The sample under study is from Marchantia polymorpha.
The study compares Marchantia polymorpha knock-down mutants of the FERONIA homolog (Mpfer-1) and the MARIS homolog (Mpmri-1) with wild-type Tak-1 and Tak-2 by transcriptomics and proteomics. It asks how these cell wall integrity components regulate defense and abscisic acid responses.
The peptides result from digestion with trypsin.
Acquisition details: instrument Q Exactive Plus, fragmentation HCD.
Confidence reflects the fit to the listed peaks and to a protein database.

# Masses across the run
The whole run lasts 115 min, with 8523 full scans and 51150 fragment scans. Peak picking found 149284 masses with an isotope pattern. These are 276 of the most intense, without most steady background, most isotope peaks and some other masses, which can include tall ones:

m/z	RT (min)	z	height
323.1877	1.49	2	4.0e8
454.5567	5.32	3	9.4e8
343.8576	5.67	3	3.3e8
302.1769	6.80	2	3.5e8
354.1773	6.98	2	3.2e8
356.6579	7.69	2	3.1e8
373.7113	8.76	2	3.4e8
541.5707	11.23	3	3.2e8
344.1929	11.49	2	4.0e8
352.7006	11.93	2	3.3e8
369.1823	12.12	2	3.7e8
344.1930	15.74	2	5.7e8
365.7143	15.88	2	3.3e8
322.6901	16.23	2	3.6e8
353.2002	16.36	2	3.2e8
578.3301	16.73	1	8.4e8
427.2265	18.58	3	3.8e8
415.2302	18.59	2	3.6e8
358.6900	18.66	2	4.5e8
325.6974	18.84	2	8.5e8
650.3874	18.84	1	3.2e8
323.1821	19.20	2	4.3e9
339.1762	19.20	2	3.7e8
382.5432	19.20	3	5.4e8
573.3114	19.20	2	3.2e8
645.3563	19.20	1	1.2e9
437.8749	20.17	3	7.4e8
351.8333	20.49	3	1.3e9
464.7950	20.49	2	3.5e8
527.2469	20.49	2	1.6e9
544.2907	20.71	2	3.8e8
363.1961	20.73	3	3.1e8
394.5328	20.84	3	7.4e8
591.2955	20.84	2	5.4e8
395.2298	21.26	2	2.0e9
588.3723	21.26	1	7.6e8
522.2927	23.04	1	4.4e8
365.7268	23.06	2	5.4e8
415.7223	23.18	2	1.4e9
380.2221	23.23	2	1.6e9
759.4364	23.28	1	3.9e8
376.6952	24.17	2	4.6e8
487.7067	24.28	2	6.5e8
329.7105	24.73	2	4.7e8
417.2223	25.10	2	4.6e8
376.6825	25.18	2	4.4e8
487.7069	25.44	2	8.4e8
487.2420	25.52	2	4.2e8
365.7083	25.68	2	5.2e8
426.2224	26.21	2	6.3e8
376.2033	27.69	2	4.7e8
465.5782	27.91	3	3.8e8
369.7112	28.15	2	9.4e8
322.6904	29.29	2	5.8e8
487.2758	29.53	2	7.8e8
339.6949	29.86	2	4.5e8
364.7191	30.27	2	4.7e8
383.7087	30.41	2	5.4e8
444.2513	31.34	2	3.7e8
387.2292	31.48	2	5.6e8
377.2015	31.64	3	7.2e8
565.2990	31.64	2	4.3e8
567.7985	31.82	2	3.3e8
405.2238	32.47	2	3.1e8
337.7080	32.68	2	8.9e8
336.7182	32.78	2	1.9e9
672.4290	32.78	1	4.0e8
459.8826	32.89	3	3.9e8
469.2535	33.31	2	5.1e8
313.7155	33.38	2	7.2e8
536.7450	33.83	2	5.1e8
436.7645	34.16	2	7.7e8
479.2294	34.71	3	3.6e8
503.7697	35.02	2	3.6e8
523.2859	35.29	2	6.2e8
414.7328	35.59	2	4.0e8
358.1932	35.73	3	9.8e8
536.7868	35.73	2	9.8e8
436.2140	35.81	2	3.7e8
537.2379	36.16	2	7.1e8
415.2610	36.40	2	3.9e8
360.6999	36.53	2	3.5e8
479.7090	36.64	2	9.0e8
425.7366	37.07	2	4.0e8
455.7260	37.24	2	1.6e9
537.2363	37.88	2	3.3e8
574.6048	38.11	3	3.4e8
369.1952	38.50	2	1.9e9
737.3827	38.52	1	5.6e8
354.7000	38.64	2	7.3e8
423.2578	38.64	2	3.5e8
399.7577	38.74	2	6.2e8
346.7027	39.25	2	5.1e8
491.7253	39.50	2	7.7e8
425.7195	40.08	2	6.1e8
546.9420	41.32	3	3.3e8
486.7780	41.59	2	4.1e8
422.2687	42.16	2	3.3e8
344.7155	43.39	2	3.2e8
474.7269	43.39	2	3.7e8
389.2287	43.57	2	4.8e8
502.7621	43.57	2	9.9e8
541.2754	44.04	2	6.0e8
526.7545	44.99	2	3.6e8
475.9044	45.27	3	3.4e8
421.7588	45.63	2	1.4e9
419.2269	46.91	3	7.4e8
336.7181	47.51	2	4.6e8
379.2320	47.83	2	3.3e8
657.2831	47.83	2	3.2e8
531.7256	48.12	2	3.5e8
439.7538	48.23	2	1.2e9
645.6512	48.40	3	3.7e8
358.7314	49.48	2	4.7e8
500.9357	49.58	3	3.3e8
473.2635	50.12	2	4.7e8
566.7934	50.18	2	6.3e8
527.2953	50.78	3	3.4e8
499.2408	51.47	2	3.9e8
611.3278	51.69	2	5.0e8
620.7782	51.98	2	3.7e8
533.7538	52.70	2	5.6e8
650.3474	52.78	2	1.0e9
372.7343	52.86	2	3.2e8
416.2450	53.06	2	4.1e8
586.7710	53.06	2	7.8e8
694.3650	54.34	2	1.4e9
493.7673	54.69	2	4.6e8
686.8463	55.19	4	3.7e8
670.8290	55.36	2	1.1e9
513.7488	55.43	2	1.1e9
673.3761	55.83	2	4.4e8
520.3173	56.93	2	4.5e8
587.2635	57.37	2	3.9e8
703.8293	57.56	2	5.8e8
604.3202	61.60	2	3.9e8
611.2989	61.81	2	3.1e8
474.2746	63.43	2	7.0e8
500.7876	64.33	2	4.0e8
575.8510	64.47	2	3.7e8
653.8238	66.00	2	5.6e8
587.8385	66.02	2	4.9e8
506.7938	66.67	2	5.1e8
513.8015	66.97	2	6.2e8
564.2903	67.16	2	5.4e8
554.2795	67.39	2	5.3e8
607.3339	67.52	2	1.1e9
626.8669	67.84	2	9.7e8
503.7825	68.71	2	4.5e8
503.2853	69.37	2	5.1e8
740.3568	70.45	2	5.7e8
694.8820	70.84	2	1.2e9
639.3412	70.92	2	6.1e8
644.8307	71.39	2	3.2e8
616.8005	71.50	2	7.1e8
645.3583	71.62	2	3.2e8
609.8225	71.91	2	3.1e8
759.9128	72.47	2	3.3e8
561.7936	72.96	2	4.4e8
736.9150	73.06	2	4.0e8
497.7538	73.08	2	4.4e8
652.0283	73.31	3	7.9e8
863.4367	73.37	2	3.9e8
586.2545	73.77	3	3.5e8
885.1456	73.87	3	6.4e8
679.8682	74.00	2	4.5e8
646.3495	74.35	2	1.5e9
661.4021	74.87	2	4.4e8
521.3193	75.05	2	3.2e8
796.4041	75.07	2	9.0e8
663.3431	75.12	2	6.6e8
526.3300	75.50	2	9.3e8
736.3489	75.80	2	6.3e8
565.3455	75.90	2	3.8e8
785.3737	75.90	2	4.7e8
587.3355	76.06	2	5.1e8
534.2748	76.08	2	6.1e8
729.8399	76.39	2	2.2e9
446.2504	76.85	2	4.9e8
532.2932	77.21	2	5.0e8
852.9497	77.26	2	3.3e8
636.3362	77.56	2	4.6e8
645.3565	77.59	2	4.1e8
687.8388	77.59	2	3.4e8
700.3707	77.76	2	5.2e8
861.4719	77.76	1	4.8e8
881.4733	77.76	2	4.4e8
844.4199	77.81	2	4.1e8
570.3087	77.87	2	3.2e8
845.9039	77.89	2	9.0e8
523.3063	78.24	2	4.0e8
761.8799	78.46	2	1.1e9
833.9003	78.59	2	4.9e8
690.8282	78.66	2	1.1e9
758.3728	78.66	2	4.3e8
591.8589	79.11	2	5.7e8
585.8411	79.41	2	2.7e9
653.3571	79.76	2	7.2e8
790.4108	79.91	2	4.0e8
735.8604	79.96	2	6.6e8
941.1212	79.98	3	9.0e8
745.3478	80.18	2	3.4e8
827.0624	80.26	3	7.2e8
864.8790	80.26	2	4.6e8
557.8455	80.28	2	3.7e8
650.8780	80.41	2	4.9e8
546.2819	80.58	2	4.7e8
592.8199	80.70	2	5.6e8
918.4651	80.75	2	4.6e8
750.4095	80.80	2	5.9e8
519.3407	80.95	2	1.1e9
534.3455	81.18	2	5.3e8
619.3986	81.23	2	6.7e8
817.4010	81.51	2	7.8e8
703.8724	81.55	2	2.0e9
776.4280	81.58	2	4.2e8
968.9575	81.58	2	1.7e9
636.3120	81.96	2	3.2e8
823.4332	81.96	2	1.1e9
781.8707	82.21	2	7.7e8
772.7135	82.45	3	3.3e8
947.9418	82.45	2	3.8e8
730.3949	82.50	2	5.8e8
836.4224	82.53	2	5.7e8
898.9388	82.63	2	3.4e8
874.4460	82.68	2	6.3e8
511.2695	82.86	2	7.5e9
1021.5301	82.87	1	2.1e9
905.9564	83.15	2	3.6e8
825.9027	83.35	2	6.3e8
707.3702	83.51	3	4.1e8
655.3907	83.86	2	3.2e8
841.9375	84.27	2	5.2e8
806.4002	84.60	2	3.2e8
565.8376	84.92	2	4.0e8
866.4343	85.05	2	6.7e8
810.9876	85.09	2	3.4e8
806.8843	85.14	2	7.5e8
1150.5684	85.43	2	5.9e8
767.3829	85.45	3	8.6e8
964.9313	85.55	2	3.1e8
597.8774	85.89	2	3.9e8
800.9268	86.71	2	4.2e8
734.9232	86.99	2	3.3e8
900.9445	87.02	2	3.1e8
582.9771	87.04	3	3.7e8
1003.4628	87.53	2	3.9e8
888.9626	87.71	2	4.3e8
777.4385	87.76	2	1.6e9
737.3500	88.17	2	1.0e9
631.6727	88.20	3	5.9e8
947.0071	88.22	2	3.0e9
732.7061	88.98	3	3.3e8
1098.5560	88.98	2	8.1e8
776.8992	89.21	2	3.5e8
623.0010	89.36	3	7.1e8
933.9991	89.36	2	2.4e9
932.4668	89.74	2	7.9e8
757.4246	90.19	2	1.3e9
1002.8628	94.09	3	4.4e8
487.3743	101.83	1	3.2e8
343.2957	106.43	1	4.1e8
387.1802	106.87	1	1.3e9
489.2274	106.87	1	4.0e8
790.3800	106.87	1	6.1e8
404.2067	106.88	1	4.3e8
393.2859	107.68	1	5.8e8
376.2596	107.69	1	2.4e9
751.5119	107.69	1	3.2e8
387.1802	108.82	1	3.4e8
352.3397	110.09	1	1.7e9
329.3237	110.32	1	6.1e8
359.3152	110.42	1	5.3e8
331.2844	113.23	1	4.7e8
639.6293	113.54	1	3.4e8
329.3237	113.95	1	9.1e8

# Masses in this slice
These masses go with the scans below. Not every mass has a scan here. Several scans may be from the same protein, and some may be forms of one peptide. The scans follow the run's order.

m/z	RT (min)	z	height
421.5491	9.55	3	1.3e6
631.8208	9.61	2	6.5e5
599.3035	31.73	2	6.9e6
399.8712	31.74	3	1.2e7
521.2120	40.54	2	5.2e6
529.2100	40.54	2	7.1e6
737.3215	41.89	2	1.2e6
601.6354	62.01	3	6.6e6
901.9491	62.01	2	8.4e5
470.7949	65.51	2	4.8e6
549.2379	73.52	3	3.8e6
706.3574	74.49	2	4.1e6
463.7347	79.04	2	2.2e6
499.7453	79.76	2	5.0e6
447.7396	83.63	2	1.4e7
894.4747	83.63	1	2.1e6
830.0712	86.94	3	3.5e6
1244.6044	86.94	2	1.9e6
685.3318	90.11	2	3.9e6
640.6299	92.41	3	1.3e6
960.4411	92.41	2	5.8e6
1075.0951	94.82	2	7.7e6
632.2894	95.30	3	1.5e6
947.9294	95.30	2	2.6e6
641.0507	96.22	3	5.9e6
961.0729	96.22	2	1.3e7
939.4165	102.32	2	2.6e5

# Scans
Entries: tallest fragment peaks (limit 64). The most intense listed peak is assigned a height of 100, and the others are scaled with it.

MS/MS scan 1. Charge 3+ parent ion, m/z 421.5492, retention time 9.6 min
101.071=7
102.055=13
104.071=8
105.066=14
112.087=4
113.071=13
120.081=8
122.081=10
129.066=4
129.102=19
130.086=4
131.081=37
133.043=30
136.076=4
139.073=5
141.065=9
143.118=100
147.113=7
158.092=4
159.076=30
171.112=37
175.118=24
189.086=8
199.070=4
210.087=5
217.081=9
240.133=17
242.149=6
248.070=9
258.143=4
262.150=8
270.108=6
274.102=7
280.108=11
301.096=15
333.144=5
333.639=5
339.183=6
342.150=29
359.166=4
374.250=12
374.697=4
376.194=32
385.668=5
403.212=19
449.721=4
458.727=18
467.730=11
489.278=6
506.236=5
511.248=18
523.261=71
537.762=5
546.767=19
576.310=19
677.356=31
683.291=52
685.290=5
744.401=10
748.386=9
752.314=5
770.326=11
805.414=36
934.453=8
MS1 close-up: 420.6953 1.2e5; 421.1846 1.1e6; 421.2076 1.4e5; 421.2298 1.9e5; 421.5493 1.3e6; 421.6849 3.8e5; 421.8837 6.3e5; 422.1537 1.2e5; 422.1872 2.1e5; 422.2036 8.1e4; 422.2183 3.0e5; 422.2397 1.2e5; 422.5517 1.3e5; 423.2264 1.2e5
Top hit: AVASEGATSDAKR (high)
Source protein: pantothenate kinase (Mp_3g20790, A0AAF6B313)
Interpreted peaks:
  175.118 y1
  374.250 y3
  489.278 y4
  576.310 y5
  677.356 y6
  339.183 y6++
  748.386 y7
  374.697 y7++
  805.414 y8
  403.212 y8++
  934.453 y9
  467.730 y9++
  511.248 y10++
  546.767 y11++
  171.112 b2
  242.149 b3
  158.092 y1-NH3
  458.727 y9-H2O++
  537.762 y11-H2O++
  143.118 a2
  101.071 int. GA-CO
  129.066 int. GA
  189.086 int. TS
  199.070 int. SE-H2O
  217.081 int. SE
  240.133 int. VAS-H2O
  258.143 int. VAS
  274.102 int. SEG
  102.055 imm(E)
  112.087 imm(R-NH3)
Probably co-isolated: ASC(cam)FNSR [z=2] - b2 159.076, y2 262.150, y3 376.194, y4 523.261, y5 683.291, y6 770.326

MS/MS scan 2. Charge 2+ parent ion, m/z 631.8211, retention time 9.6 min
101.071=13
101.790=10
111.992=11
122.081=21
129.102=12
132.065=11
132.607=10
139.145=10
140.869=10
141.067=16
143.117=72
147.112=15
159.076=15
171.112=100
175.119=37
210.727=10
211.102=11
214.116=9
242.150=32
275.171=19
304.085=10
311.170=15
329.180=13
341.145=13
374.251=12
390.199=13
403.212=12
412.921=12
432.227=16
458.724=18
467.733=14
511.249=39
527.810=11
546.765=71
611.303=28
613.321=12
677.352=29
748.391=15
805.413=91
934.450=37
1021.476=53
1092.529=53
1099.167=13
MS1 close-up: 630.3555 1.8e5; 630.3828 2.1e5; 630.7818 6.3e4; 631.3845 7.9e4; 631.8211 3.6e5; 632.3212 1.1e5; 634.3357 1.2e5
Same neutral mass as scan 1, at another charge and at about the same time. The peaks in common include that scan's y6, y7, y8, y8++, y9, y9++, y10++ and y11++.
Top hit: AVASEGATSDAKR (high)
Source protein: pantothenate kinase (Mp_3g20790, A0AAF6B313)
Interpreted peaks:
  175.119 y1
  374.251 y3
  677.352 y6
  748.391 y7
  805.413 y8
  403.212 y8++
  934.450 y9
  467.733 y9++
  1021.476 y10
  511.249 y10++
  1092.529 y11
  546.765 y11++
  171.112 b2
  242.150 b3
  329.180 b4
  458.724 y9-H2O++
  311.170 b4-H2O
  143.117 a2
  141.067 int. AS-H2O
  159.076 int. AS

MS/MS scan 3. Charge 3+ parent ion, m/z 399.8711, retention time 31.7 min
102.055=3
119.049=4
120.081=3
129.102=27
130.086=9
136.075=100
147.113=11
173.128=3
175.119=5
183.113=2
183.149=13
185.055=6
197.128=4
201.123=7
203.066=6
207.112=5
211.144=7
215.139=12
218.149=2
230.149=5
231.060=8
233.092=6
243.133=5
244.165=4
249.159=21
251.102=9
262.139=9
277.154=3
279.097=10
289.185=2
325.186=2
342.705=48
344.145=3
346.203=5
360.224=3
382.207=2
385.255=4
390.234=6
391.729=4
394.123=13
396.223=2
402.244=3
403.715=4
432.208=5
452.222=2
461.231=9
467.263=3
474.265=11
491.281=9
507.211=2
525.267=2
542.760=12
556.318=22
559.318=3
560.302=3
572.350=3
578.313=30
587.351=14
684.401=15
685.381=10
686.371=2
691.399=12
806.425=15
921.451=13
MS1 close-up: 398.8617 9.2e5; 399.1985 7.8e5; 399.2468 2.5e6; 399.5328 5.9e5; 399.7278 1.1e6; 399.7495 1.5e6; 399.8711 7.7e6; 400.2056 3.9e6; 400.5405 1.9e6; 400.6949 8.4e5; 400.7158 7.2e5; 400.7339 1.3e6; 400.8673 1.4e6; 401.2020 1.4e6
Top hit: LYDDLSTKDK (high)
Source protein: Aspartate aminotransferase (Mp_1g17920, A0AAF6ARD4)
Interpreted peaks:
  147.113 y1
  262.139 y2
  390.234 y3
  491.281 y4
  578.313 y5
  691.399 y6
  346.203 y6++
  806.425 y7
  403.715 y7++
  921.451 y8
  461.231 y8++
  542.760 y9++
  277.154 b2
  507.211 b4
  129.102 y1-H2O
  130.086 y1-NH3
  560.302 y5-H2O
  452.222 y8-H2O++
  249.159 a2
  173.128 int. LS-CO
  183.113 int. LS-H2O
  201.123 int. LS
  203.066 int. DD-CO
  230.149 int. TK
  231.060 int. DD
  251.102 int. YD-CO
  279.097 int. YD
  344.145 int. DDL
  394.123 int. YDD
  432.208 int. STKD
  136.075 imm(Y)

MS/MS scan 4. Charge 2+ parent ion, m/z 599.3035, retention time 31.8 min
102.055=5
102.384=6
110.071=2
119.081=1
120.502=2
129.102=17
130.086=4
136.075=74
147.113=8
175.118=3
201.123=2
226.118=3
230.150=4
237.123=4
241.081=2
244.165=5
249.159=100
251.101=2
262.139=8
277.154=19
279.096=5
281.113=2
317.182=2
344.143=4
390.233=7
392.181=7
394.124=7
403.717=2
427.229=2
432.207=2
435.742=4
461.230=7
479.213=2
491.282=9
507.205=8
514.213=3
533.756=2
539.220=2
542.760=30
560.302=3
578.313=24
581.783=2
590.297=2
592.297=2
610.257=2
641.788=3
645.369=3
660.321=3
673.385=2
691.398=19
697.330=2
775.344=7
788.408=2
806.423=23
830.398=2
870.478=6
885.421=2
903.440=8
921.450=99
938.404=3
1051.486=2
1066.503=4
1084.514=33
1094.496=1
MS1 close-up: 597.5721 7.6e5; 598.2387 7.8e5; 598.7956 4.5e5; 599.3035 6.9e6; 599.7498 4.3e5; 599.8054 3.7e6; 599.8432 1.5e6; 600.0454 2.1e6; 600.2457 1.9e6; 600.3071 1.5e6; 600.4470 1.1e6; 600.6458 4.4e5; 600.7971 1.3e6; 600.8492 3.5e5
Same neutral mass as scan 3, in a different charge state and at about the same time. Shared peaks include scan 3's y4, y5, y6, y7, y7++, y8, y8++ and y9++.
Top hit: LYDDLSTKDK (high)
Source protein: Aspartate aminotransferase (Mp_1g17920, A0AAF6ARD4)
Interpreted peaks:
  147.113 y1
  262.139 y2
  390.233 y3
  491.282 y4
  578.313 y5
  691.398 y6
  806.423 y7
  403.717 y7++
  921.450 y8
  461.230 y8++
  1084.514 y9
  542.760 y9++
  277.154 b2
  392.181 b3
  507.205 b4
  1051.486 b9
  129.102 y1-H2O
  130.086 y1-NH3
  560.302 y5-H2O
  673.385 y6-H2O
  788.408 y7-H2O
  903.440 y8-H2O
  1066.503 y9-H2O
  533.756 y9-H2O++
  249.159 a2
  479.213 a4
  590.297 prec-H2O++
  201.123 int. LS
  230.150 int. TK
  251.101 int. YD-CO
  279.096 int. YD
  317.182 int. STK
  344.143 int. DDL
  394.124 int. YDD
  432.207 int. STKD
  136.075 imm(Y)

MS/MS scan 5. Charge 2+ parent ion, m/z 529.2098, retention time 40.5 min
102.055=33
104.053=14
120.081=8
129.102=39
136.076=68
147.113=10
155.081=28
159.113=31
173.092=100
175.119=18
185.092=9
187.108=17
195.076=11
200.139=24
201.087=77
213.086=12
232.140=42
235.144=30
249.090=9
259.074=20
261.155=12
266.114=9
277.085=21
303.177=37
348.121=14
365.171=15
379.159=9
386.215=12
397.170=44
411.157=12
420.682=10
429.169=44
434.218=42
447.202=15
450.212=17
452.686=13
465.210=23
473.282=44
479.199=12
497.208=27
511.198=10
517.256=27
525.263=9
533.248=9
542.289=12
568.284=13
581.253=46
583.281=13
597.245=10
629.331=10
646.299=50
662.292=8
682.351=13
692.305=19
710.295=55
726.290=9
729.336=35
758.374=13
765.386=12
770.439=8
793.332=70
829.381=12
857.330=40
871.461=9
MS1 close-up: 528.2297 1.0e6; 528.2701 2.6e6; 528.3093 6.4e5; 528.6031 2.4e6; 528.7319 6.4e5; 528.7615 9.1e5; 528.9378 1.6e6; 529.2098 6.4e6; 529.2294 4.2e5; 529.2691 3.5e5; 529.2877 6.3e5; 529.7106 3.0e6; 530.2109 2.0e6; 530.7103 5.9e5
Top hit: AEM(ox)EM(ox)MAGR (low); else AEM(ox)EMM(ox)AGR (low)
The site of the modification is ambiguous.
Source protein: Aspartate aminotransferase (Mp_1g17920, A0AAF6ARD4)
Interpreted peaks (best match):
  175.119 y1
  232.140 y2
  303.177 y3
  434.218 y4
  581.253 y5
  710.295 y6
  857.330 y7
  429.169 y7++
  201.087 b2
  348.121 b3
  517.256 y5-CH4SO
  646.299 y6-CH4SO
  793.332 y7-CH4SO
  397.170 y7-CH4SO++
  173.092 a2
  497.208 prec-CH4SO++
  102.055 imm(E)
  104.053 imm(M)

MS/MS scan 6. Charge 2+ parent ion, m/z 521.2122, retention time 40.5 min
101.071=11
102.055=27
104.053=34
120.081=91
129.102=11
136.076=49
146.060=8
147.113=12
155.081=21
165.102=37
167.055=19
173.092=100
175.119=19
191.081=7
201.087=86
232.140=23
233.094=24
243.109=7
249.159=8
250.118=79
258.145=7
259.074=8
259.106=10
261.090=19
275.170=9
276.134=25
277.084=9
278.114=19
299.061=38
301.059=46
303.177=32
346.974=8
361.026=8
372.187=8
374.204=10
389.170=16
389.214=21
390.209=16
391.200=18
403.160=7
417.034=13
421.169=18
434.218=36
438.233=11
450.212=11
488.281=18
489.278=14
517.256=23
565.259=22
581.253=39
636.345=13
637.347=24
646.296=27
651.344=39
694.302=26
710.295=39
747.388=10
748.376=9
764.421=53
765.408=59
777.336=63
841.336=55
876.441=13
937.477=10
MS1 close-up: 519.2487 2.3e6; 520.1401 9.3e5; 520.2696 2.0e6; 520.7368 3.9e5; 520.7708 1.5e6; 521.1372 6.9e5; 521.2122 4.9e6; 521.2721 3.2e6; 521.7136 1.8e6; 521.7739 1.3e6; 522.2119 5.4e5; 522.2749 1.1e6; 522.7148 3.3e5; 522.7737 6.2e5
Top hit: AEMEM(ox)MAGR (low); else AEMEMM(ox)AGR (very low); else AEM(ox)EMMAGR (very low)
The site of the modification is ambiguous.
Source protein: Aspartate aminotransferase (Mp_1g17920, A0AAF6ARD4)
Interpreted peaks (best match):
  175.119 y1
  232.140 y2
  303.177 y3
  434.218 y4
  581.253 y5
  710.295 y6
  841.336 y7
  421.169 y7++
  201.087 b2
  517.256 y5-CH4SO
  646.296 y6-CH4SO
  777.336 y7-CH4SO
  389.170 y7-CH4SO++
  173.092 a2
  102.055 imm(E)
  104.053 imm(M)
Probably co-isolated: NYLYVNQK [z=2] - y1 147.113, y2 275.170, b2 278.114, y3 389.214, b3 391.200, y4 488.281, y5 651.344

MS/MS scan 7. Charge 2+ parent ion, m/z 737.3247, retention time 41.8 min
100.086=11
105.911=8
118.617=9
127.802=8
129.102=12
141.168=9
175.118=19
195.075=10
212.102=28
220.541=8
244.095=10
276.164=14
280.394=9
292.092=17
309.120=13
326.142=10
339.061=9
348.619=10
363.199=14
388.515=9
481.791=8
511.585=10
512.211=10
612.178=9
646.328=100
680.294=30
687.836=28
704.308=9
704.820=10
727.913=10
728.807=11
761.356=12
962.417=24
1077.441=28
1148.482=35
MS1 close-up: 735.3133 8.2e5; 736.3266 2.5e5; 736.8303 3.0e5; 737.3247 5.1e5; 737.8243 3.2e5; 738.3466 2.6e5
Top hit: NPNADSNDPWSTR (high)
Source protein: CBS domain-containing protein (AXG93_59s1100, A0A176W4Y9)
Interpreted peaks:
  175.118 y1
  276.164 y2
  363.199 y3
  646.328 y5
  761.356 y6
  962.417 y8
  1077.441 y9
  1148.482 y10
  680.294 y12++
  212.102 b2
  326.142 b3
  512.211 b5
  195.075 b2-NH3
  309.120 b3-NH3
  728.807 prec-NH3++

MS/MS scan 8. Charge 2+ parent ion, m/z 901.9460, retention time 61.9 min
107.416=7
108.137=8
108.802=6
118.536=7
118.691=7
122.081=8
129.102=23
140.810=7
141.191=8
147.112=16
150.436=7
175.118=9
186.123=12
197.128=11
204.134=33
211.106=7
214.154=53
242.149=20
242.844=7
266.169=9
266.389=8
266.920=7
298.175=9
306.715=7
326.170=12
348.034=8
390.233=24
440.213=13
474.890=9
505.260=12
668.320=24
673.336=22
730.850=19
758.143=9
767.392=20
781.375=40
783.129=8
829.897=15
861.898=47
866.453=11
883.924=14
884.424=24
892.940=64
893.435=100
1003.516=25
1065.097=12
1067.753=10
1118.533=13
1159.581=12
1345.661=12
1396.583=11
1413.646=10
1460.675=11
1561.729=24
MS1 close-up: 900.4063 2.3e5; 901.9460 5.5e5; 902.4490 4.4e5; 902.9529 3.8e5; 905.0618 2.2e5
Top hit: QITN(deam)GEGVHVVYDSVGK (high)
Source protein: Probable quinone oxidoreductase (AXG93_291s1070, A0A176VJ64)
Interpreted peaks:
  147.112 y1
  204.134 y2
  390.233 y4
  505.260 y5
  668.320 y6
  767.392 y7
  866.453 y8
  1003.516 y9
  1159.581 y11
  1345.661 y13
  673.336 y13++
  1460.675 y14
  730.850 y14++
  1561.729 y15
  781.375 y15++
  242.149 b2
  1413.646 b13
  129.102 y1-H2O
  186.123 y2-H2O
  326.170 b3-NH3
  440.213 b4-H2O
  1118.533 b11-NH3
  214.154 a2
  892.940 prec-H2O++
  893.435 prec-NH3++

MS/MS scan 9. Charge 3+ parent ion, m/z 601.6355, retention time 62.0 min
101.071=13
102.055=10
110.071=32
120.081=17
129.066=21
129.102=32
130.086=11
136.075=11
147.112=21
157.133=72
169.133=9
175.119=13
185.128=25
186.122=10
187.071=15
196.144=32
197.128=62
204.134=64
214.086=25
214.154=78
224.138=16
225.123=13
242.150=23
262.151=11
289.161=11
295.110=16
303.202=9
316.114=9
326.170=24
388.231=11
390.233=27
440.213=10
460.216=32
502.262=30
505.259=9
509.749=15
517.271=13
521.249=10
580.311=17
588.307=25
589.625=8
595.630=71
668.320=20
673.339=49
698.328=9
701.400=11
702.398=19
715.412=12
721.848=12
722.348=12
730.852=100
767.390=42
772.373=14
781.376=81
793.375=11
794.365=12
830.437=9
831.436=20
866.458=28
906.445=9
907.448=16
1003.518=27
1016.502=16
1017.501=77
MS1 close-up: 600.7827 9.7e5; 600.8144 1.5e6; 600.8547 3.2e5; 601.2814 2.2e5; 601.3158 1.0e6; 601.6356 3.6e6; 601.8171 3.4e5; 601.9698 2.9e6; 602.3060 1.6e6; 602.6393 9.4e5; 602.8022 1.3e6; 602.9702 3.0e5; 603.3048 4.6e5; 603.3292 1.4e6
Same neutral mass as scan 8, in a different charge state and at about the same time. Recurring here: scan 8's y5, y6, y7, y8, y9, y13++, y14++ and y15++.
Top hit: QITN(deam)GEGVHVVYDSVGK (high)
Source protein: Probable quinone oxidoreductase (AXG93_291s1070, A0A176VJ64)
Interpreted peaks:
  147.112 y1
  204.134 y2
  303.202 y3
  390.233 y4
  505.259 y5
  668.320 y6
  767.390 y7
  866.458 y8
  1003.518 y9
  502.262 y9++
  580.311 y11++
  673.339 y13++
  730.852 y14++
  781.376 y15++
  521.249 y15+++
  242.150 b2
  129.102 y1-H2O
  130.086 y1-NH3
  186.122 y2-H2O
  721.848 y14-H2O++
  772.373 y15-H2O++
  224.138 b2-H2O
  225.123 b2-NH3
  326.170 b3-NH3
  440.213 b4-H2O
  460.216 b9-H2O++
  509.749 b10-H2O++
  698.328 b13-H2O++
  101.071 a1
  214.154 a2
  595.630 prec-H2O+++
  187.071 int. GE
  102.055 imm(E)
  110.071 imm(H)
  136.075 imm(Y)
  722.348 y14-H2O++ M+1

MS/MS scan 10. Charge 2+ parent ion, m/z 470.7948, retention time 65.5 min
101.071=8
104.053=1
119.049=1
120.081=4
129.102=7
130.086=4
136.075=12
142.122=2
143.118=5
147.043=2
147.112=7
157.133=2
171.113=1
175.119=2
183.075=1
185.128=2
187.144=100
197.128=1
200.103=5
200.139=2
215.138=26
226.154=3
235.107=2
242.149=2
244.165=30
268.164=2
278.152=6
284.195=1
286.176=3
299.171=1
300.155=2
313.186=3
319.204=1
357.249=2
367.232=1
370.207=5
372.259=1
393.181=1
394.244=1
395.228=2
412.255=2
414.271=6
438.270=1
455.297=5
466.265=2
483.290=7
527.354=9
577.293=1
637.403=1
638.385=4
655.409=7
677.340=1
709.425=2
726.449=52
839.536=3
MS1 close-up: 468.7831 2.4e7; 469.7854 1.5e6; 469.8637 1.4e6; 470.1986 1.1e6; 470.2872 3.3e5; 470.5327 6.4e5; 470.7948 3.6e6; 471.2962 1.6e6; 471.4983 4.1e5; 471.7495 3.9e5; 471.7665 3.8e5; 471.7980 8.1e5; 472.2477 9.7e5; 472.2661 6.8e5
Top hit: TLAQLGLPK (high)
Source protein: CBS domain-containing protein (AXG93_59s1100, A0A176W4Y9)
Interpreted peaks:
  147.112 y1
  244.165 y2
  357.249 y3
  414.271 y4
  527.354 y5
  655.409 y6
  726.449 y7
  839.536 y8
  215.138 b2
  286.176 b3
  129.102 y1-H2O
  130.086 y1-NH3
  226.154 y2-H2O
  638.385 y6-NH3
  709.425 y7-NH3
  197.128 b2-H2O
  268.164 b3-H2O
  187.144 a2
  143.118 int. LG-CO
  157.133 int. LA-CO
  171.113 int. LG
  185.128 int. LA
  200.103 int. AQ
  242.149 int. QL
  284.195 int. LGL
  299.171 int. QLG
  313.186 int. LAQ
  370.207 int. AQLG
  412.255 int. QLGL
  101.071 imm(Q)

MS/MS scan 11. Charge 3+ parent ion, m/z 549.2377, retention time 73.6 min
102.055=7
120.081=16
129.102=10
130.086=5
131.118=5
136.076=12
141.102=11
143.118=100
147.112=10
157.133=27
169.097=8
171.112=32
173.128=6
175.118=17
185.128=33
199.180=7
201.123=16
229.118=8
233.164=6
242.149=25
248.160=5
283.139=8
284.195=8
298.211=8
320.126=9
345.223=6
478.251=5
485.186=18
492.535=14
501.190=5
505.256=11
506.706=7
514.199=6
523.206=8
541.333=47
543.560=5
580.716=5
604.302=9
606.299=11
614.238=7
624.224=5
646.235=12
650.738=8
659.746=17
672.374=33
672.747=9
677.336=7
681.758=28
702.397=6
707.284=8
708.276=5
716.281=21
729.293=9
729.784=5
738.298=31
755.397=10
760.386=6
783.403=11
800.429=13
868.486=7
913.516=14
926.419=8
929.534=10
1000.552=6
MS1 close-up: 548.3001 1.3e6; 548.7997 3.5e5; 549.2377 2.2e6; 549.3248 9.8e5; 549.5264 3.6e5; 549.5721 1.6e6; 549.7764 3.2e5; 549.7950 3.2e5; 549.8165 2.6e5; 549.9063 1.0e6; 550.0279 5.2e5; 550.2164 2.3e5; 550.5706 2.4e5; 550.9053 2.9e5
Top hit: none found

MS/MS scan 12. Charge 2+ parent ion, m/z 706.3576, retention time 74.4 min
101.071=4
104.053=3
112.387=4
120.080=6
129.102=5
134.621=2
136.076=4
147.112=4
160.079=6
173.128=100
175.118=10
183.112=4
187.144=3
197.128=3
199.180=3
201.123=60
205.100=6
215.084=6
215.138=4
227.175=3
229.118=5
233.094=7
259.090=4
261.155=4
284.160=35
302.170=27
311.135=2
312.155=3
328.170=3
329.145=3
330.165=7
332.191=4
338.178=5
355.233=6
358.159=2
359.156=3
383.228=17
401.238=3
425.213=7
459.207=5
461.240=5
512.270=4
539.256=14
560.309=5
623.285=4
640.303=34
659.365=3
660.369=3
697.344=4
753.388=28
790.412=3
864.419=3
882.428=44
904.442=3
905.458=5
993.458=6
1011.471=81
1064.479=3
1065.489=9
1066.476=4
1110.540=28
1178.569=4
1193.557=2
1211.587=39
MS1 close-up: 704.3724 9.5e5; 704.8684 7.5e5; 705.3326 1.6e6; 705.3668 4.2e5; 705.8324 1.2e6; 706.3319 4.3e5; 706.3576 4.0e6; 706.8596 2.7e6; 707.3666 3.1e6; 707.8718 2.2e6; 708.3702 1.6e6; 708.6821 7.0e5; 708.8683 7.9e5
Top hit: SITVEEITNSYR (high)
Source protein: CBS domain-containing protein (AXG93_59s1100, A0A176W4Y9)
Interpreted peaks:
  175.118 y1
  338.178 y2
  425.213 y3
  539.256 y4
  640.303 y5
  753.388 y6
  882.428 y7
  1011.471 y8
  1110.540 y9
  1211.587 y10
  201.123 b2
  302.170 b3
  401.238 b4
  864.419 y7-H2O
  993.458 y8-H2O
  183.112 b2-H2O
  284.160 b3-H2O
  383.228 b4-H2O
  512.270 b5-H2O
  173.128 a2
  697.344 prec-H2O++
  187.144 int. IT-CO
  197.128 int. IT-H2O
  215.138 int. IT
  229.118 int. VE
  259.090 int. EE
  312.155 int. TVE-H2O
  330.165 int. TVE
  358.159 int. VEE
  459.207 int. TVEE
  136.076 imm(Y)
Probably co-isolated: MTIC(cam)NMVVEAGGK [z=2] - y1 147.112, b2 233.094, y3 261.155, y4 332.191, y8 790.412, y10 1064.479

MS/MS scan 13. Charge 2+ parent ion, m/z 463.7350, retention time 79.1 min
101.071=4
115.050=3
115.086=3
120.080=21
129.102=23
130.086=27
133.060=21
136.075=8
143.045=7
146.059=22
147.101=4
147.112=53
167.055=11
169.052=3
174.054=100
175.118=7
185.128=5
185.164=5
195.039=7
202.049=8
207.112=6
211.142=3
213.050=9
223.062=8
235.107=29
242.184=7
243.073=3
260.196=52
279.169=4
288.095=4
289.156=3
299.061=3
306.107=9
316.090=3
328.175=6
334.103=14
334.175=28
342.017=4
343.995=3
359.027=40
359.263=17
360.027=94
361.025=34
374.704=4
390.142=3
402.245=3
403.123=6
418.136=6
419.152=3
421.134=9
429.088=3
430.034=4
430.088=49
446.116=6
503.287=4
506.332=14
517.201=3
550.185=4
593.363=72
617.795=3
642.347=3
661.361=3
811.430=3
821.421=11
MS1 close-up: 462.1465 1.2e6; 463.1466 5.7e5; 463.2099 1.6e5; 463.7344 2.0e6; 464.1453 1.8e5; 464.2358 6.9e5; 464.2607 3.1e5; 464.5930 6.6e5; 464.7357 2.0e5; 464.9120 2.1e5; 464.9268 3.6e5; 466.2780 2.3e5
Top hit: DW(diox)SFVLK (fairly high)
Source protein: Aspartate aminotransferase (Mp_1g17920, A0AAF6ARD4)
Interpreted peaks:
  147.112 y1
  260.196 y2
  359.263 y3
  506.332 y4
  593.363 y5
  811.430 y6
  334.103 b2
  421.134 b3
  129.102 y1-H2O
  130.086 y1-NH3
  242.184 y2-H2O
  316.090 b2-H2O
  403.123 b3-H2O
  550.185 b4-H2O
  306.107 a2
  334.175 int. SFV
  120.080 imm(F)

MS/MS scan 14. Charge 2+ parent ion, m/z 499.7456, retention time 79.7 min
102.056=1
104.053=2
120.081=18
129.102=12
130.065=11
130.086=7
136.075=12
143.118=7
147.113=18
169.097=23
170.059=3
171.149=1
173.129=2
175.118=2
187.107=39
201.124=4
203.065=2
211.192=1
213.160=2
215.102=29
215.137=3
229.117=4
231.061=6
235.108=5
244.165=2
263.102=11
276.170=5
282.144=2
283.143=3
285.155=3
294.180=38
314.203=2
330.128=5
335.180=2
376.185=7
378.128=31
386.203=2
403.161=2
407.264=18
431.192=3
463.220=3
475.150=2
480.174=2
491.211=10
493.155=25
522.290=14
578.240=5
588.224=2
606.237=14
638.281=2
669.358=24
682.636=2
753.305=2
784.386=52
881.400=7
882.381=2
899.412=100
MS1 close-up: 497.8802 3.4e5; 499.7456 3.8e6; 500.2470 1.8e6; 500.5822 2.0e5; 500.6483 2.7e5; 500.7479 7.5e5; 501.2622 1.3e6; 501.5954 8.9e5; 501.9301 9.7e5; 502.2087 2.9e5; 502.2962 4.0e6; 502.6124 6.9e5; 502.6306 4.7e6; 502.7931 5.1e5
Top hit: VDDFDLFK (high)
Source protein: pantothenate kinase (Mp_3g20790, A0AAF6B313)
Interpreted peaks:
  147.113 y1
  294.180 y2
  407.264 y3
  522.290 y4
  669.358 y5
  335.180 y5++
  784.386 y6
  899.412 y7
  215.102 b2
  330.128 b3
  129.102 y1-H2O
  130.086 y1-NH3
  276.170 y2-H2O
  881.400 y7-H2O
  882.381 y7-NH3
  187.107 a2
  201.124 int. DL-CO
  203.065 int. DD-CO
  229.117 int. DL
  231.061 int. DD
  235.108 int. DF-CO
  263.102 int. DF
  376.185 int. FDL
  378.128 int. DDF
  491.211 int. DFDL
  493.155 int. DDFD
  120.081 imm(F)

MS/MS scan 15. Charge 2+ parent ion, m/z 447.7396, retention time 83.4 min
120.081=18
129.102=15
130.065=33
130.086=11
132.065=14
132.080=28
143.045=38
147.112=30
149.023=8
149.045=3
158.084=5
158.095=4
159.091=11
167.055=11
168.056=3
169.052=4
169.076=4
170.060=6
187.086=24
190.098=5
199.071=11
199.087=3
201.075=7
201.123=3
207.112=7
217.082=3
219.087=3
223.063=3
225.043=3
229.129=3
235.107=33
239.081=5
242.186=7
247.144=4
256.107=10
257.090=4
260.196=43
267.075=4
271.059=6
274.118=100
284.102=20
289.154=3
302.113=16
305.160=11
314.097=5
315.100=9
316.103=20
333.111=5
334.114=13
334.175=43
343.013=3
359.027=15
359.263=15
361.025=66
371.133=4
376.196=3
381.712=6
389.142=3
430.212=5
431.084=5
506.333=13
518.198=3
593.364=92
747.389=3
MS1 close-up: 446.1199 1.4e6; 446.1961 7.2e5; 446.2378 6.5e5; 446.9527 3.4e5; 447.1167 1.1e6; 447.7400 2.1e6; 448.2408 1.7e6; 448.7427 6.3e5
Compared with scan 13, the neutral mass is about 31.99 Da lighter. The peaks in common include that scan's y1, y2, y3, y4 and y5. Moved by the same mass: that scan's b2 to 302.113, b3 to 389.142.
Top hit: DWSFVLK (high)
Source protein: Aspartate aminotransferase (Mp_1g17920, A0AAF6ARD4)
Interpreted peaks:
  147.112 y1
  260.196 y2
  359.263 y3
  506.333 y4
  593.364 y5
  302.113 b2
  389.142 b3
  129.102 y1-H2O
  130.086 y1-NH3
  242.186 y2-H2O
  381.712 y6-NH3++
  284.102 b2-H2O
  371.133 b3-H2O
  518.198 b4-H2O
  274.118 a2
  207.112 int. SF-CO
  235.107 int. SF
  247.144 int. FV
  334.175 int. SFV
  120.081 imm(F)
  159.091 imm(W)

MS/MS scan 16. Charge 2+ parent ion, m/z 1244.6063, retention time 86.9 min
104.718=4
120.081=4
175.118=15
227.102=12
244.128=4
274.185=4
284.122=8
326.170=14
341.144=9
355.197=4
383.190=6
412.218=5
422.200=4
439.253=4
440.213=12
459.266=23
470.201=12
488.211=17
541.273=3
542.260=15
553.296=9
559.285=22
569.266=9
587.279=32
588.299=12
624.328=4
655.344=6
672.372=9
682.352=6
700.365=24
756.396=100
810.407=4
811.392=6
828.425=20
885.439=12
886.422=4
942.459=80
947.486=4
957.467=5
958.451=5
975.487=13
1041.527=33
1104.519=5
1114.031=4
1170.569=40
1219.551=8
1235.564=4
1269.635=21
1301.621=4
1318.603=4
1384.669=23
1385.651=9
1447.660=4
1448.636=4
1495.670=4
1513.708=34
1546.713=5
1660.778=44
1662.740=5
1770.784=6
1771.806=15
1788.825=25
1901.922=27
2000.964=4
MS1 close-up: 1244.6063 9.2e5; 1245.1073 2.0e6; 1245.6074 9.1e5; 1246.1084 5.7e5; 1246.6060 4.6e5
Top hit: FGGPEVLQFEDVEVGEPAEGQVR (high)
Source protein: Probable quinone oxidoreductase (AXG93_291s1070, A0A176VJ64)
Interpreted peaks:
  175.118 y1
  274.185 y2
  459.266 y4
  588.299 y5
  756.396 y7
  885.439 y8
  942.459 y9
  1041.527 y10
  1170.569 y11
  1269.635 y12
  1384.669 y13
  1513.708 y14
  1660.778 y15
  1788.825 y16
  1901.922 y17
  2000.964 y18
  1114.031 y20++
  488.211 b5
  587.279 b6
  700.365 b7
  828.425 b8
  975.487 b9
  1104.519 b10
  1219.551 b11
  1447.660 b13
  1546.713 b14
  1771.806 y16-NH3
  470.201 b5-H2O
  569.266 b6-H2O
  682.352 b7-H2O
  810.407 b8-H2O
  811.392 b8-NH3
  957.467 b9-H2O
  958.451 b9-NH3
  559.285 a6
  672.372 a7
  227.102 int. PE
  284.122 int. GPE
  326.170 int. PEV
  341.144 int. GGPE
  383.190 int. GPEV
  439.253 int. PEVL
  120.081 imm(F)

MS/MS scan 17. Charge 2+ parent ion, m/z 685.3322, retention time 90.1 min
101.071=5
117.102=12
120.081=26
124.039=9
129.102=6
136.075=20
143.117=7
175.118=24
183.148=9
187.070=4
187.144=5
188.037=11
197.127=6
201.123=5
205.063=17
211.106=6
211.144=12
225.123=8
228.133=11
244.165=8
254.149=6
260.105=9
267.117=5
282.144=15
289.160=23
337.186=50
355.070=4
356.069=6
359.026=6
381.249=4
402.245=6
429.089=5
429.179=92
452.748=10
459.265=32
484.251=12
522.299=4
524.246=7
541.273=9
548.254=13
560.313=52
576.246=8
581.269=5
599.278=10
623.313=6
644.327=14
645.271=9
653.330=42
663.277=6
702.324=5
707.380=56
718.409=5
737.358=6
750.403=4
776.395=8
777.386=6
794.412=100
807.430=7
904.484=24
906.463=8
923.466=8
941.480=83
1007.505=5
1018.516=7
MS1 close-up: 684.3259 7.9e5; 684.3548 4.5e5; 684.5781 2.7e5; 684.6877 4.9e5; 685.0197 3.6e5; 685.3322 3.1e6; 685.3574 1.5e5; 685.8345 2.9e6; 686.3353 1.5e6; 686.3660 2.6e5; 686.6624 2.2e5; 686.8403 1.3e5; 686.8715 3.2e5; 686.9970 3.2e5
Top hit: (pyro)-QIGM(ox)FSFTGLNR (high)
Source protein: Aspartate aminotransferase (Mp_1g17920, A0AAF6ARD4)
Interpreted peaks:
  175.118 y1
  289.160 y2
  402.245 y3
  459.265 y4
  560.313 y5
  707.380 y6
  794.412 y7
  941.480 y8
  225.123 b2
  282.144 b3
  429.179 b4
  576.246 b5
  663.277 b6
  776.395 y7-H2O
  777.386 y7-NH3
  923.466 y8-H2O
  599.278 b6-CH4SO
  645.271 b6-H2O
  197.127 a2
  254.149 a3
  548.254 a5
  653.330 prec-CH4SO++
  205.063 int. GM(ox)
  228.133 int. LN
  101.071 imm(Q)
  120.081 imm(F)

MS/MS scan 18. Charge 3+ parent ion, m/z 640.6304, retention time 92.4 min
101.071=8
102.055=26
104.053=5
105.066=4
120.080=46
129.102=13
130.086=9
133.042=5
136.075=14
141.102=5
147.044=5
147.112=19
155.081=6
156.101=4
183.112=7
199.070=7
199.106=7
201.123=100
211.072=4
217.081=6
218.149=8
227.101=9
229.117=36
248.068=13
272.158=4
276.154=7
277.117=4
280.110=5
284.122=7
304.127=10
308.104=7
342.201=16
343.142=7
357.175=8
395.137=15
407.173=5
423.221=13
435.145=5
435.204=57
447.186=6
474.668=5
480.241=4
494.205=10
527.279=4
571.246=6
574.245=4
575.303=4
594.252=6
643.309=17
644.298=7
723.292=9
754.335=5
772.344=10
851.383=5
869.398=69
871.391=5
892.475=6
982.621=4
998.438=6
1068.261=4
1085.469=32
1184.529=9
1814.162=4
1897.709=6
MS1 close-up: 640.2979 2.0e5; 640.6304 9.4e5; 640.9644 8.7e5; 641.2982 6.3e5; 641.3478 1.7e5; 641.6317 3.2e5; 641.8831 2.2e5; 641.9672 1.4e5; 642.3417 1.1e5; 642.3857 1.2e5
Top hit: DIISC(cam)FVSEPEGYFEK (high)
Source protein: CBS domain-containing protein (AXG93_59s1100, A0A176W4Y9)
Interpreted peaks:
  147.112 y1
  276.154 y2
  423.221 y3
  643.309 y5
  772.344 y6
  869.398 y7
  435.204 y7++
  998.438 y8
  1085.469 y9
  1184.529 y10
  229.117 b2
  342.201 b3
  129.102 y1-H2O
  130.086 y1-NH3
  754.335 y6-H2O
  851.383 y7-H2O
  571.246 b5-H2O
  201.123 a2
  199.070 int. SE-H2O
  199.106 int. EP-CO
  217.081 int. SE
  227.101 int. EP
  248.068 int. SC(cam)
  277.117 int. FE
  280.110 int. C(cam)F-CO
  284.122 int. PEG
  308.104 int. C(cam)F
  395.137 int. SC(cam)F
  407.173 int. C(cam)FV
  447.186 int. PEGY
  494.205 int. SC(cam)FV
  594.252 int. PEGYF
  723.292 int. PEGYFE
  102.055 imm(E)
  120.080 imm(F)
  133.042 imm(C(cam))
  136.075 imm(Y)

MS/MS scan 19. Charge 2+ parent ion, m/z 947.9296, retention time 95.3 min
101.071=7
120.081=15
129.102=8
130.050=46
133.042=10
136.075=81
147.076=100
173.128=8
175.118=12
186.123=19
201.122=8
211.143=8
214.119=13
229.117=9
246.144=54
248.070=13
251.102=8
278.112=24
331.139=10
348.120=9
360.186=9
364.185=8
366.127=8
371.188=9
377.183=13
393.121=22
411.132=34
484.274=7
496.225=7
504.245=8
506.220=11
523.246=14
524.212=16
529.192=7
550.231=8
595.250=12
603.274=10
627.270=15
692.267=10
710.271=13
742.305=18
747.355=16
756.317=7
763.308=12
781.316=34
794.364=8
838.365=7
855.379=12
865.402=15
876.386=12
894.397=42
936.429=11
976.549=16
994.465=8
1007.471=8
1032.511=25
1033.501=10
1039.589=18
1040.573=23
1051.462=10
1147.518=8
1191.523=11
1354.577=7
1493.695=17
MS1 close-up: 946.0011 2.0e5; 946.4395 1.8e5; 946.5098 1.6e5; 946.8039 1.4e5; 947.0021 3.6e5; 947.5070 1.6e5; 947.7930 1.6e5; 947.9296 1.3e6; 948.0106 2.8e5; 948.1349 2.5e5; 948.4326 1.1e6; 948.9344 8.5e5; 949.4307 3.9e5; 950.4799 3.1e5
Top hit: C(cam)SYLADAIIDSYYNVQ (high)
Source protein: Aspartate aminotransferase (Mp_1g17920, A0AAF6ARD4)
Interpreted peaks:
  147.076 y1
  246.144 y2
  360.186 y3
  523.246 y4
  248.070 b2
  411.132 b3
  524.212 b4
  595.250 b5
  710.271 b6
  781.316 b7
  894.397 b8
  1007.471 b9
  130.050 y1-NH3
  229.117 y2-NH3
  506.220 y4-NH3
  756.317 y6-NH3
  393.121 b3-H2O
  692.267 b6-H2O
  763.308 b7-H2O
  876.386 b8-H2O
  1191.523 b11-H2O
  1354.577 b12-H2O
  133.042 a1
  186.123 int. NV-CO
  214.119 int. NV
  251.102 int. SY
  278.112 int. YN
  348.120 int. DSY-H2O
  364.185 int. SYL
  366.127 int. DSY
  371.188 int. LADA
  377.183 int. YNV
  529.192 int. DSYY
  101.071 imm(Q)
  136.075 imm(Y)

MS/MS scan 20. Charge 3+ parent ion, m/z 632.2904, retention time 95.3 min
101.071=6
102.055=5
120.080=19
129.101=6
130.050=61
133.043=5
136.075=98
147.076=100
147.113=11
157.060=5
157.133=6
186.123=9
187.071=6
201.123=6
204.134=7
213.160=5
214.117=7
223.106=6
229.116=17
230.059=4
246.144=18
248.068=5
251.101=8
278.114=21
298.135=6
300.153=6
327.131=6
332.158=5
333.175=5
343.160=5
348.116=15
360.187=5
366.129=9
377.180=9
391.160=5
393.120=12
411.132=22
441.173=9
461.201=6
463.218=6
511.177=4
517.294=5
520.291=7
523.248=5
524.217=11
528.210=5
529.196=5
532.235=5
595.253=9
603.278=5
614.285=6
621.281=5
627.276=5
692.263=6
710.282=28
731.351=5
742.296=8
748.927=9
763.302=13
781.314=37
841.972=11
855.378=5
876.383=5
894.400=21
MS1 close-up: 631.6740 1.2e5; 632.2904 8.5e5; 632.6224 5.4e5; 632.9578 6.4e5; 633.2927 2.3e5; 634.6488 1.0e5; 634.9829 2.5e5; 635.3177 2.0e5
The same neutral mass as scan 19, in a different charge state and at about the same time. The peaks in common include that scan's b5, b6, b7, b8, y1, y2, y3 and y4.
Top hit: C(cam)SYLADAIIDSYYNVQ (high)
Source protein: Aspartate aminotransferase (Mp_1g17920, A0AAF6ARD4)
Interpreted peaks:
  147.076 y1
  246.144 y2
  360.187 y3
  523.248 y4
  248.068 b2
  411.132 b3
  524.217 b4
  595.253 b5
  710.282 b6
  781.314 b7
  894.400 b8
  130.050 y1-NH3
  229.116 y2-NH3
  343.160 y3-NH3
  230.059 b2-H2O
  393.120 b3-H2O
  692.263 b6-H2O
  763.302 b7-H2O
  876.383 b8-H2O
  133.043 a1
  186.123 int. NV-CO
  187.071 int. AD
  214.117 int. NV
  223.106 int. SY-CO
  251.101 int. SY
  278.114 int. YN
  300.153 int. LAD
  327.131 int. YY
  348.116 int. DSY-H2O
  366.129 int. DSY
  377.180 int. YNV
  441.173 int. YYN
  463.218 int. YLAD
  528.210 int. SYYN
  101.071 imm(Q)
  136.075 imm(Y)

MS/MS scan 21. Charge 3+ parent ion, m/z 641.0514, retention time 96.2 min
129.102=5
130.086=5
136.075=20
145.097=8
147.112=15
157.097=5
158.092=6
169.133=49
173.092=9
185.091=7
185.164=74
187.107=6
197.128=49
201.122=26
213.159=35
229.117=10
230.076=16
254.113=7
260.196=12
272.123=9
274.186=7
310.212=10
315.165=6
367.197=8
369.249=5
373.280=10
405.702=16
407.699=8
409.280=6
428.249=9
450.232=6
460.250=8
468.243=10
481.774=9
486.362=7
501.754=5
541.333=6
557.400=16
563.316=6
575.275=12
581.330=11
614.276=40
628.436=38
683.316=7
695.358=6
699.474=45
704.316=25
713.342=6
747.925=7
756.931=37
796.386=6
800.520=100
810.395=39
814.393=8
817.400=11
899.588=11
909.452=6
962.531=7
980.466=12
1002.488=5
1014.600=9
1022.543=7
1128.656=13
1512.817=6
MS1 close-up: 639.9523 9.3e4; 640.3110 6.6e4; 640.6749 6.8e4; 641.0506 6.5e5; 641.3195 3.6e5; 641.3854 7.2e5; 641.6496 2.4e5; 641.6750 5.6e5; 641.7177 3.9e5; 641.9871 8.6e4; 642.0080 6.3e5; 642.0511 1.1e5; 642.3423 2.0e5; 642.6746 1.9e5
Top hit: LVPVPSSINDVTAAALLLK (high)
Source protein: Probable quinone oxidoreductase (AXG93_291s1070, A0A176VJ64)
Interpreted peaks:
  147.112 y1
  260.196 y2
  373.280 y3
  486.362 y4
  557.400 y5
  628.436 y6
  699.474 y7
  800.520 y8
  899.588 y9
  1128.656 y11
  756.931 y15++
  213.159 b2
  310.212 b3
  409.280 b4
  1022.543 b10
  129.102 y1-H2O
  130.086 y1-NH3
  747.925 y15-H2O++
  185.164 a2
  145.097 int. TA-CO
  157.097 int. PS-CO
  169.133 int. VP-CO
  173.092 int. TA
  185.091 int. PS
  197.128 int. VP
  201.122 int. SI
  230.076 int. ND
  254.113 int. PSS-H2O
  272.123 int. PSS
  315.165 int. SIN
  369.249 int. AALL
  468.243 int. PVPSS
  581.330 int. PVPSSI
  614.276 int. PSSIND

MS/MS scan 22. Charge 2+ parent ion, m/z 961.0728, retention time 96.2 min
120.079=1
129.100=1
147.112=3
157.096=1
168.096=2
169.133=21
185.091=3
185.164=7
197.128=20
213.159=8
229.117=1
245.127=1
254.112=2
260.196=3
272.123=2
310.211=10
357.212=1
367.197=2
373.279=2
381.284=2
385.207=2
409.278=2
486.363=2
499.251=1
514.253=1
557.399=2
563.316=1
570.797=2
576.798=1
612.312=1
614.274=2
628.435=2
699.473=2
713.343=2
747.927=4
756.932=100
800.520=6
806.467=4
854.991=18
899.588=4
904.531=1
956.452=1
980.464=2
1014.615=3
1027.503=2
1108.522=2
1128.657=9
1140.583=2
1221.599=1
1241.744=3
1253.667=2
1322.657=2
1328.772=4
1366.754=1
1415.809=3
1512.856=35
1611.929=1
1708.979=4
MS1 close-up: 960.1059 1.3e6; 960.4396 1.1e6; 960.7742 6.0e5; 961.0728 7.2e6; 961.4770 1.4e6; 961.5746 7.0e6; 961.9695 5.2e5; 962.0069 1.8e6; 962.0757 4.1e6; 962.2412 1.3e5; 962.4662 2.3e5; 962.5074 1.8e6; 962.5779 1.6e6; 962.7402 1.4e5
The same neutral mass as scan 21, at another charge and at about the same time. The peaks in common include scan 21's y4, y5, y6, y7, y8, y9, y11 and y15++.
Top hit: LVPVPSSINDVTAAALLLK (high)
Source protein: Probable quinone oxidoreductase (AXG93_291s1070, A0A176VJ64)
Interpreted peaks:
  147.112 y1
  260.196 y2
  373.279 y3
  486.363 y4
  557.399 y5
  628.435 y6
  699.473 y7
  800.520 y8
  899.588 y9
  1014.615 y10
  1128.657 y11
  1241.744 y12
  1328.772 y13
  1415.809 y14
  1512.856 y15
  756.932 y15++
  1611.929 y16
  806.467 y16++
  1708.979 y17
  854.991 y17++
  904.531 y18++
  213.159 b2
  310.211 b3
  409.278 b4
  129.100 y1-H2O
  747.927 y15-H2O++
  185.164 a2
  381.284 a4
  157.096 int. PS-CO
  169.133 int. VP-CO
  185.091 int. PS
  197.128 int. VP
  254.112 int. PSS-H2O
  272.123 int. PSS
  385.207 int. PSSI
  499.251 int. PSSIN
  614.274 int. PSSIND

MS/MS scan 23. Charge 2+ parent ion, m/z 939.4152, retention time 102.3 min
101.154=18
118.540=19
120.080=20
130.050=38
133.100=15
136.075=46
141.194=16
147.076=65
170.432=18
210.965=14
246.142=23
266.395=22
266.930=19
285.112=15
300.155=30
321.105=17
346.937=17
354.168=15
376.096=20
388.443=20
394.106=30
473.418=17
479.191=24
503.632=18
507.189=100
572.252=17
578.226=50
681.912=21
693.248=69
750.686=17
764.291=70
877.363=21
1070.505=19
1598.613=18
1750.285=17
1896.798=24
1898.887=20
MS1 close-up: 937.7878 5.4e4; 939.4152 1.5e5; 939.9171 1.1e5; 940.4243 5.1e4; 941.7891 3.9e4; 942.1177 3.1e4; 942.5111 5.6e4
Compared with scan 19, the neutral mass is about 17.03 Da lighter. The peaks in common include scan 19's y1 and y2. Moved by the same mass: scan 19's b3 to 394.106, b4 to 507.189, b5 to 578.226, b6 to 693.248, b7 to 764.291.
Top hit: C(pyrocam)SYLADAIIDSYYNVQ (medium)
Source protein: Aspartate aminotransferase (Mp_1g17920, A0AAF6ARD4), if the peptide is right
Interpreted peaks:
  147.076 y1
  246.142 y2
  394.106 b3
  507.189 b4
  578.226 b5
  693.248 b6
  764.291 b7
  877.363 b8
  130.050 y1-NH3
  376.096 b3-H2O
  479.191 a4
  300.155 int. LAD
  136.075 imm(Y)

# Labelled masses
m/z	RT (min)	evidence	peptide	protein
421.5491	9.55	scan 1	AVASEGATSDAKR	pantothenate kinase (A0AAF6B313)
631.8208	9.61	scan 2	AVASEGATSDAKR	pantothenate kinase (A0AAF6B313)
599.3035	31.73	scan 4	LYDDLSTKDK	Aspartate aminotransferase (A0AAF6ARD4)
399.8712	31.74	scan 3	LYDDLSTKDK	Aspartate aminotransferase (A0AAF6ARD4)
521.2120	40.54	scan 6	AEMEM(ox)MAGR (site uncertain)	Aspartate aminotransferase (A0AAF6ARD4)
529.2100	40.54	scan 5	AEM(ox)EM(ox)MAGR (site uncertain)	Aspartate aminotransferase (A0AAF6ARD4)
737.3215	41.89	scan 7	NPNADSNDPWSTR	CBS domain-containing protein (A0A176W4Y9)
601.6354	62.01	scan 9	QITN(deam)GEGVHVVYDSVGK	Probable quinone oxidoreductase (A0A176VJ64)
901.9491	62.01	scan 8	QITN(deam)GEGVHVVYDSVGK	Probable quinone oxidoreductase (A0A176VJ64)
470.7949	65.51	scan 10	TLAQLGLPK	CBS domain-containing protein (A0A176W4Y9)
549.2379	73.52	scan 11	not assigned	-
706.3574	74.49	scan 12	SITVEEITNSYR	CBS domain-containing protein (A0A176W4Y9)
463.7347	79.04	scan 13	DW(diox)SFVLK	Aspartate aminotransferase (A0AAF6ARD4)
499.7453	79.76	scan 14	VDDFDLFK	pantothenate kinase (A0AAF6B313)
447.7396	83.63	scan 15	DWSFVLK	Aspartate aminotransferase (A0AAF6ARD4)
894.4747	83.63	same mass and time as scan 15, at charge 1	DWSFVLK	Aspartate aminotransferase (A0AAF6ARD4)
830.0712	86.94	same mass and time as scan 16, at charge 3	FGGPEVLQFEDVEVGEPAEGQVR	Probable quinone oxidoreductase (A0A176VJ64)
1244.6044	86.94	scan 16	FGGPEVLQFEDVEVGEPAEGQVR	Probable quinone oxidoreductase (A0A176VJ64)
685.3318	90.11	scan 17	(pyro)-QIGM(ox)FSFTGLNR	Aspartate aminotransferase (A0AAF6ARD4)
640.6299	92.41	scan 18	DIISC(cam)FVSEPEGYFEK	CBS domain-containing protein (A0A176W4Y9)
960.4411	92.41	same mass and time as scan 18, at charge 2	DIISC(cam)FVSEPEGYFEK	CBS domain-containing protein (A0A176W4Y9)
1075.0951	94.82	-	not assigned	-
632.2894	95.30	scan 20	C(cam)SYLADAIIDSYYNVQ	Aspartate aminotransferase (A0AAF6ARD4)
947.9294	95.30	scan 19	C(cam)SYLADAIIDSYYNVQ	Aspartate aminotransferase (A0AAF6ARD4)
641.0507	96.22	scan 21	LVPVPSSINDVTAAALLLK	Probable quinone oxidoreductase (A0A176VJ64)
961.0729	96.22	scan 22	LVPVPSSINDVTAAALLLK	Probable quinone oxidoreductase (A0A176VJ64)
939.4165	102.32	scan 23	C(pyrocam)SYLADAIIDSYYNVQ (uncertain)	Aspartate aminotransferase (A0AAF6ARD4), if the peptide is right

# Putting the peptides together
- Scans 1, 2 and 14: 2 peptides of pantothenate kinase (Mp_3g20790, A0AAF6B313). These scans cover residues 552-564 and 689-696 of its 892 residues.
- Scans 3, 4, 5, 6, 13, 15, 17, 19 and 20: 5 peptides of Aspartate aminotransferase (Mp_1g17920, A0AAF6ARD4). These scans cover residues 411-419, 427-436, 440-458 and 488-503 of its 503 residues. Scan 23 may belong here too.
- Scans 7, 10, 12 and 18: 4 peptides of CBS domain-containing protein (AXG93_59s1100, A0A176W4Y9). These scans cover residues 88-100, 205-216, 283-291 and 422-437 of its 451 residues.
- Scans 8, 9, 16, 21 and 22: 3 peptides of Probable quinone oxidoreductase (AXG93_291s1070, A0A176VJ64). These scans cover residues 76-98, 170-188 and 267-283 of its 398 residues.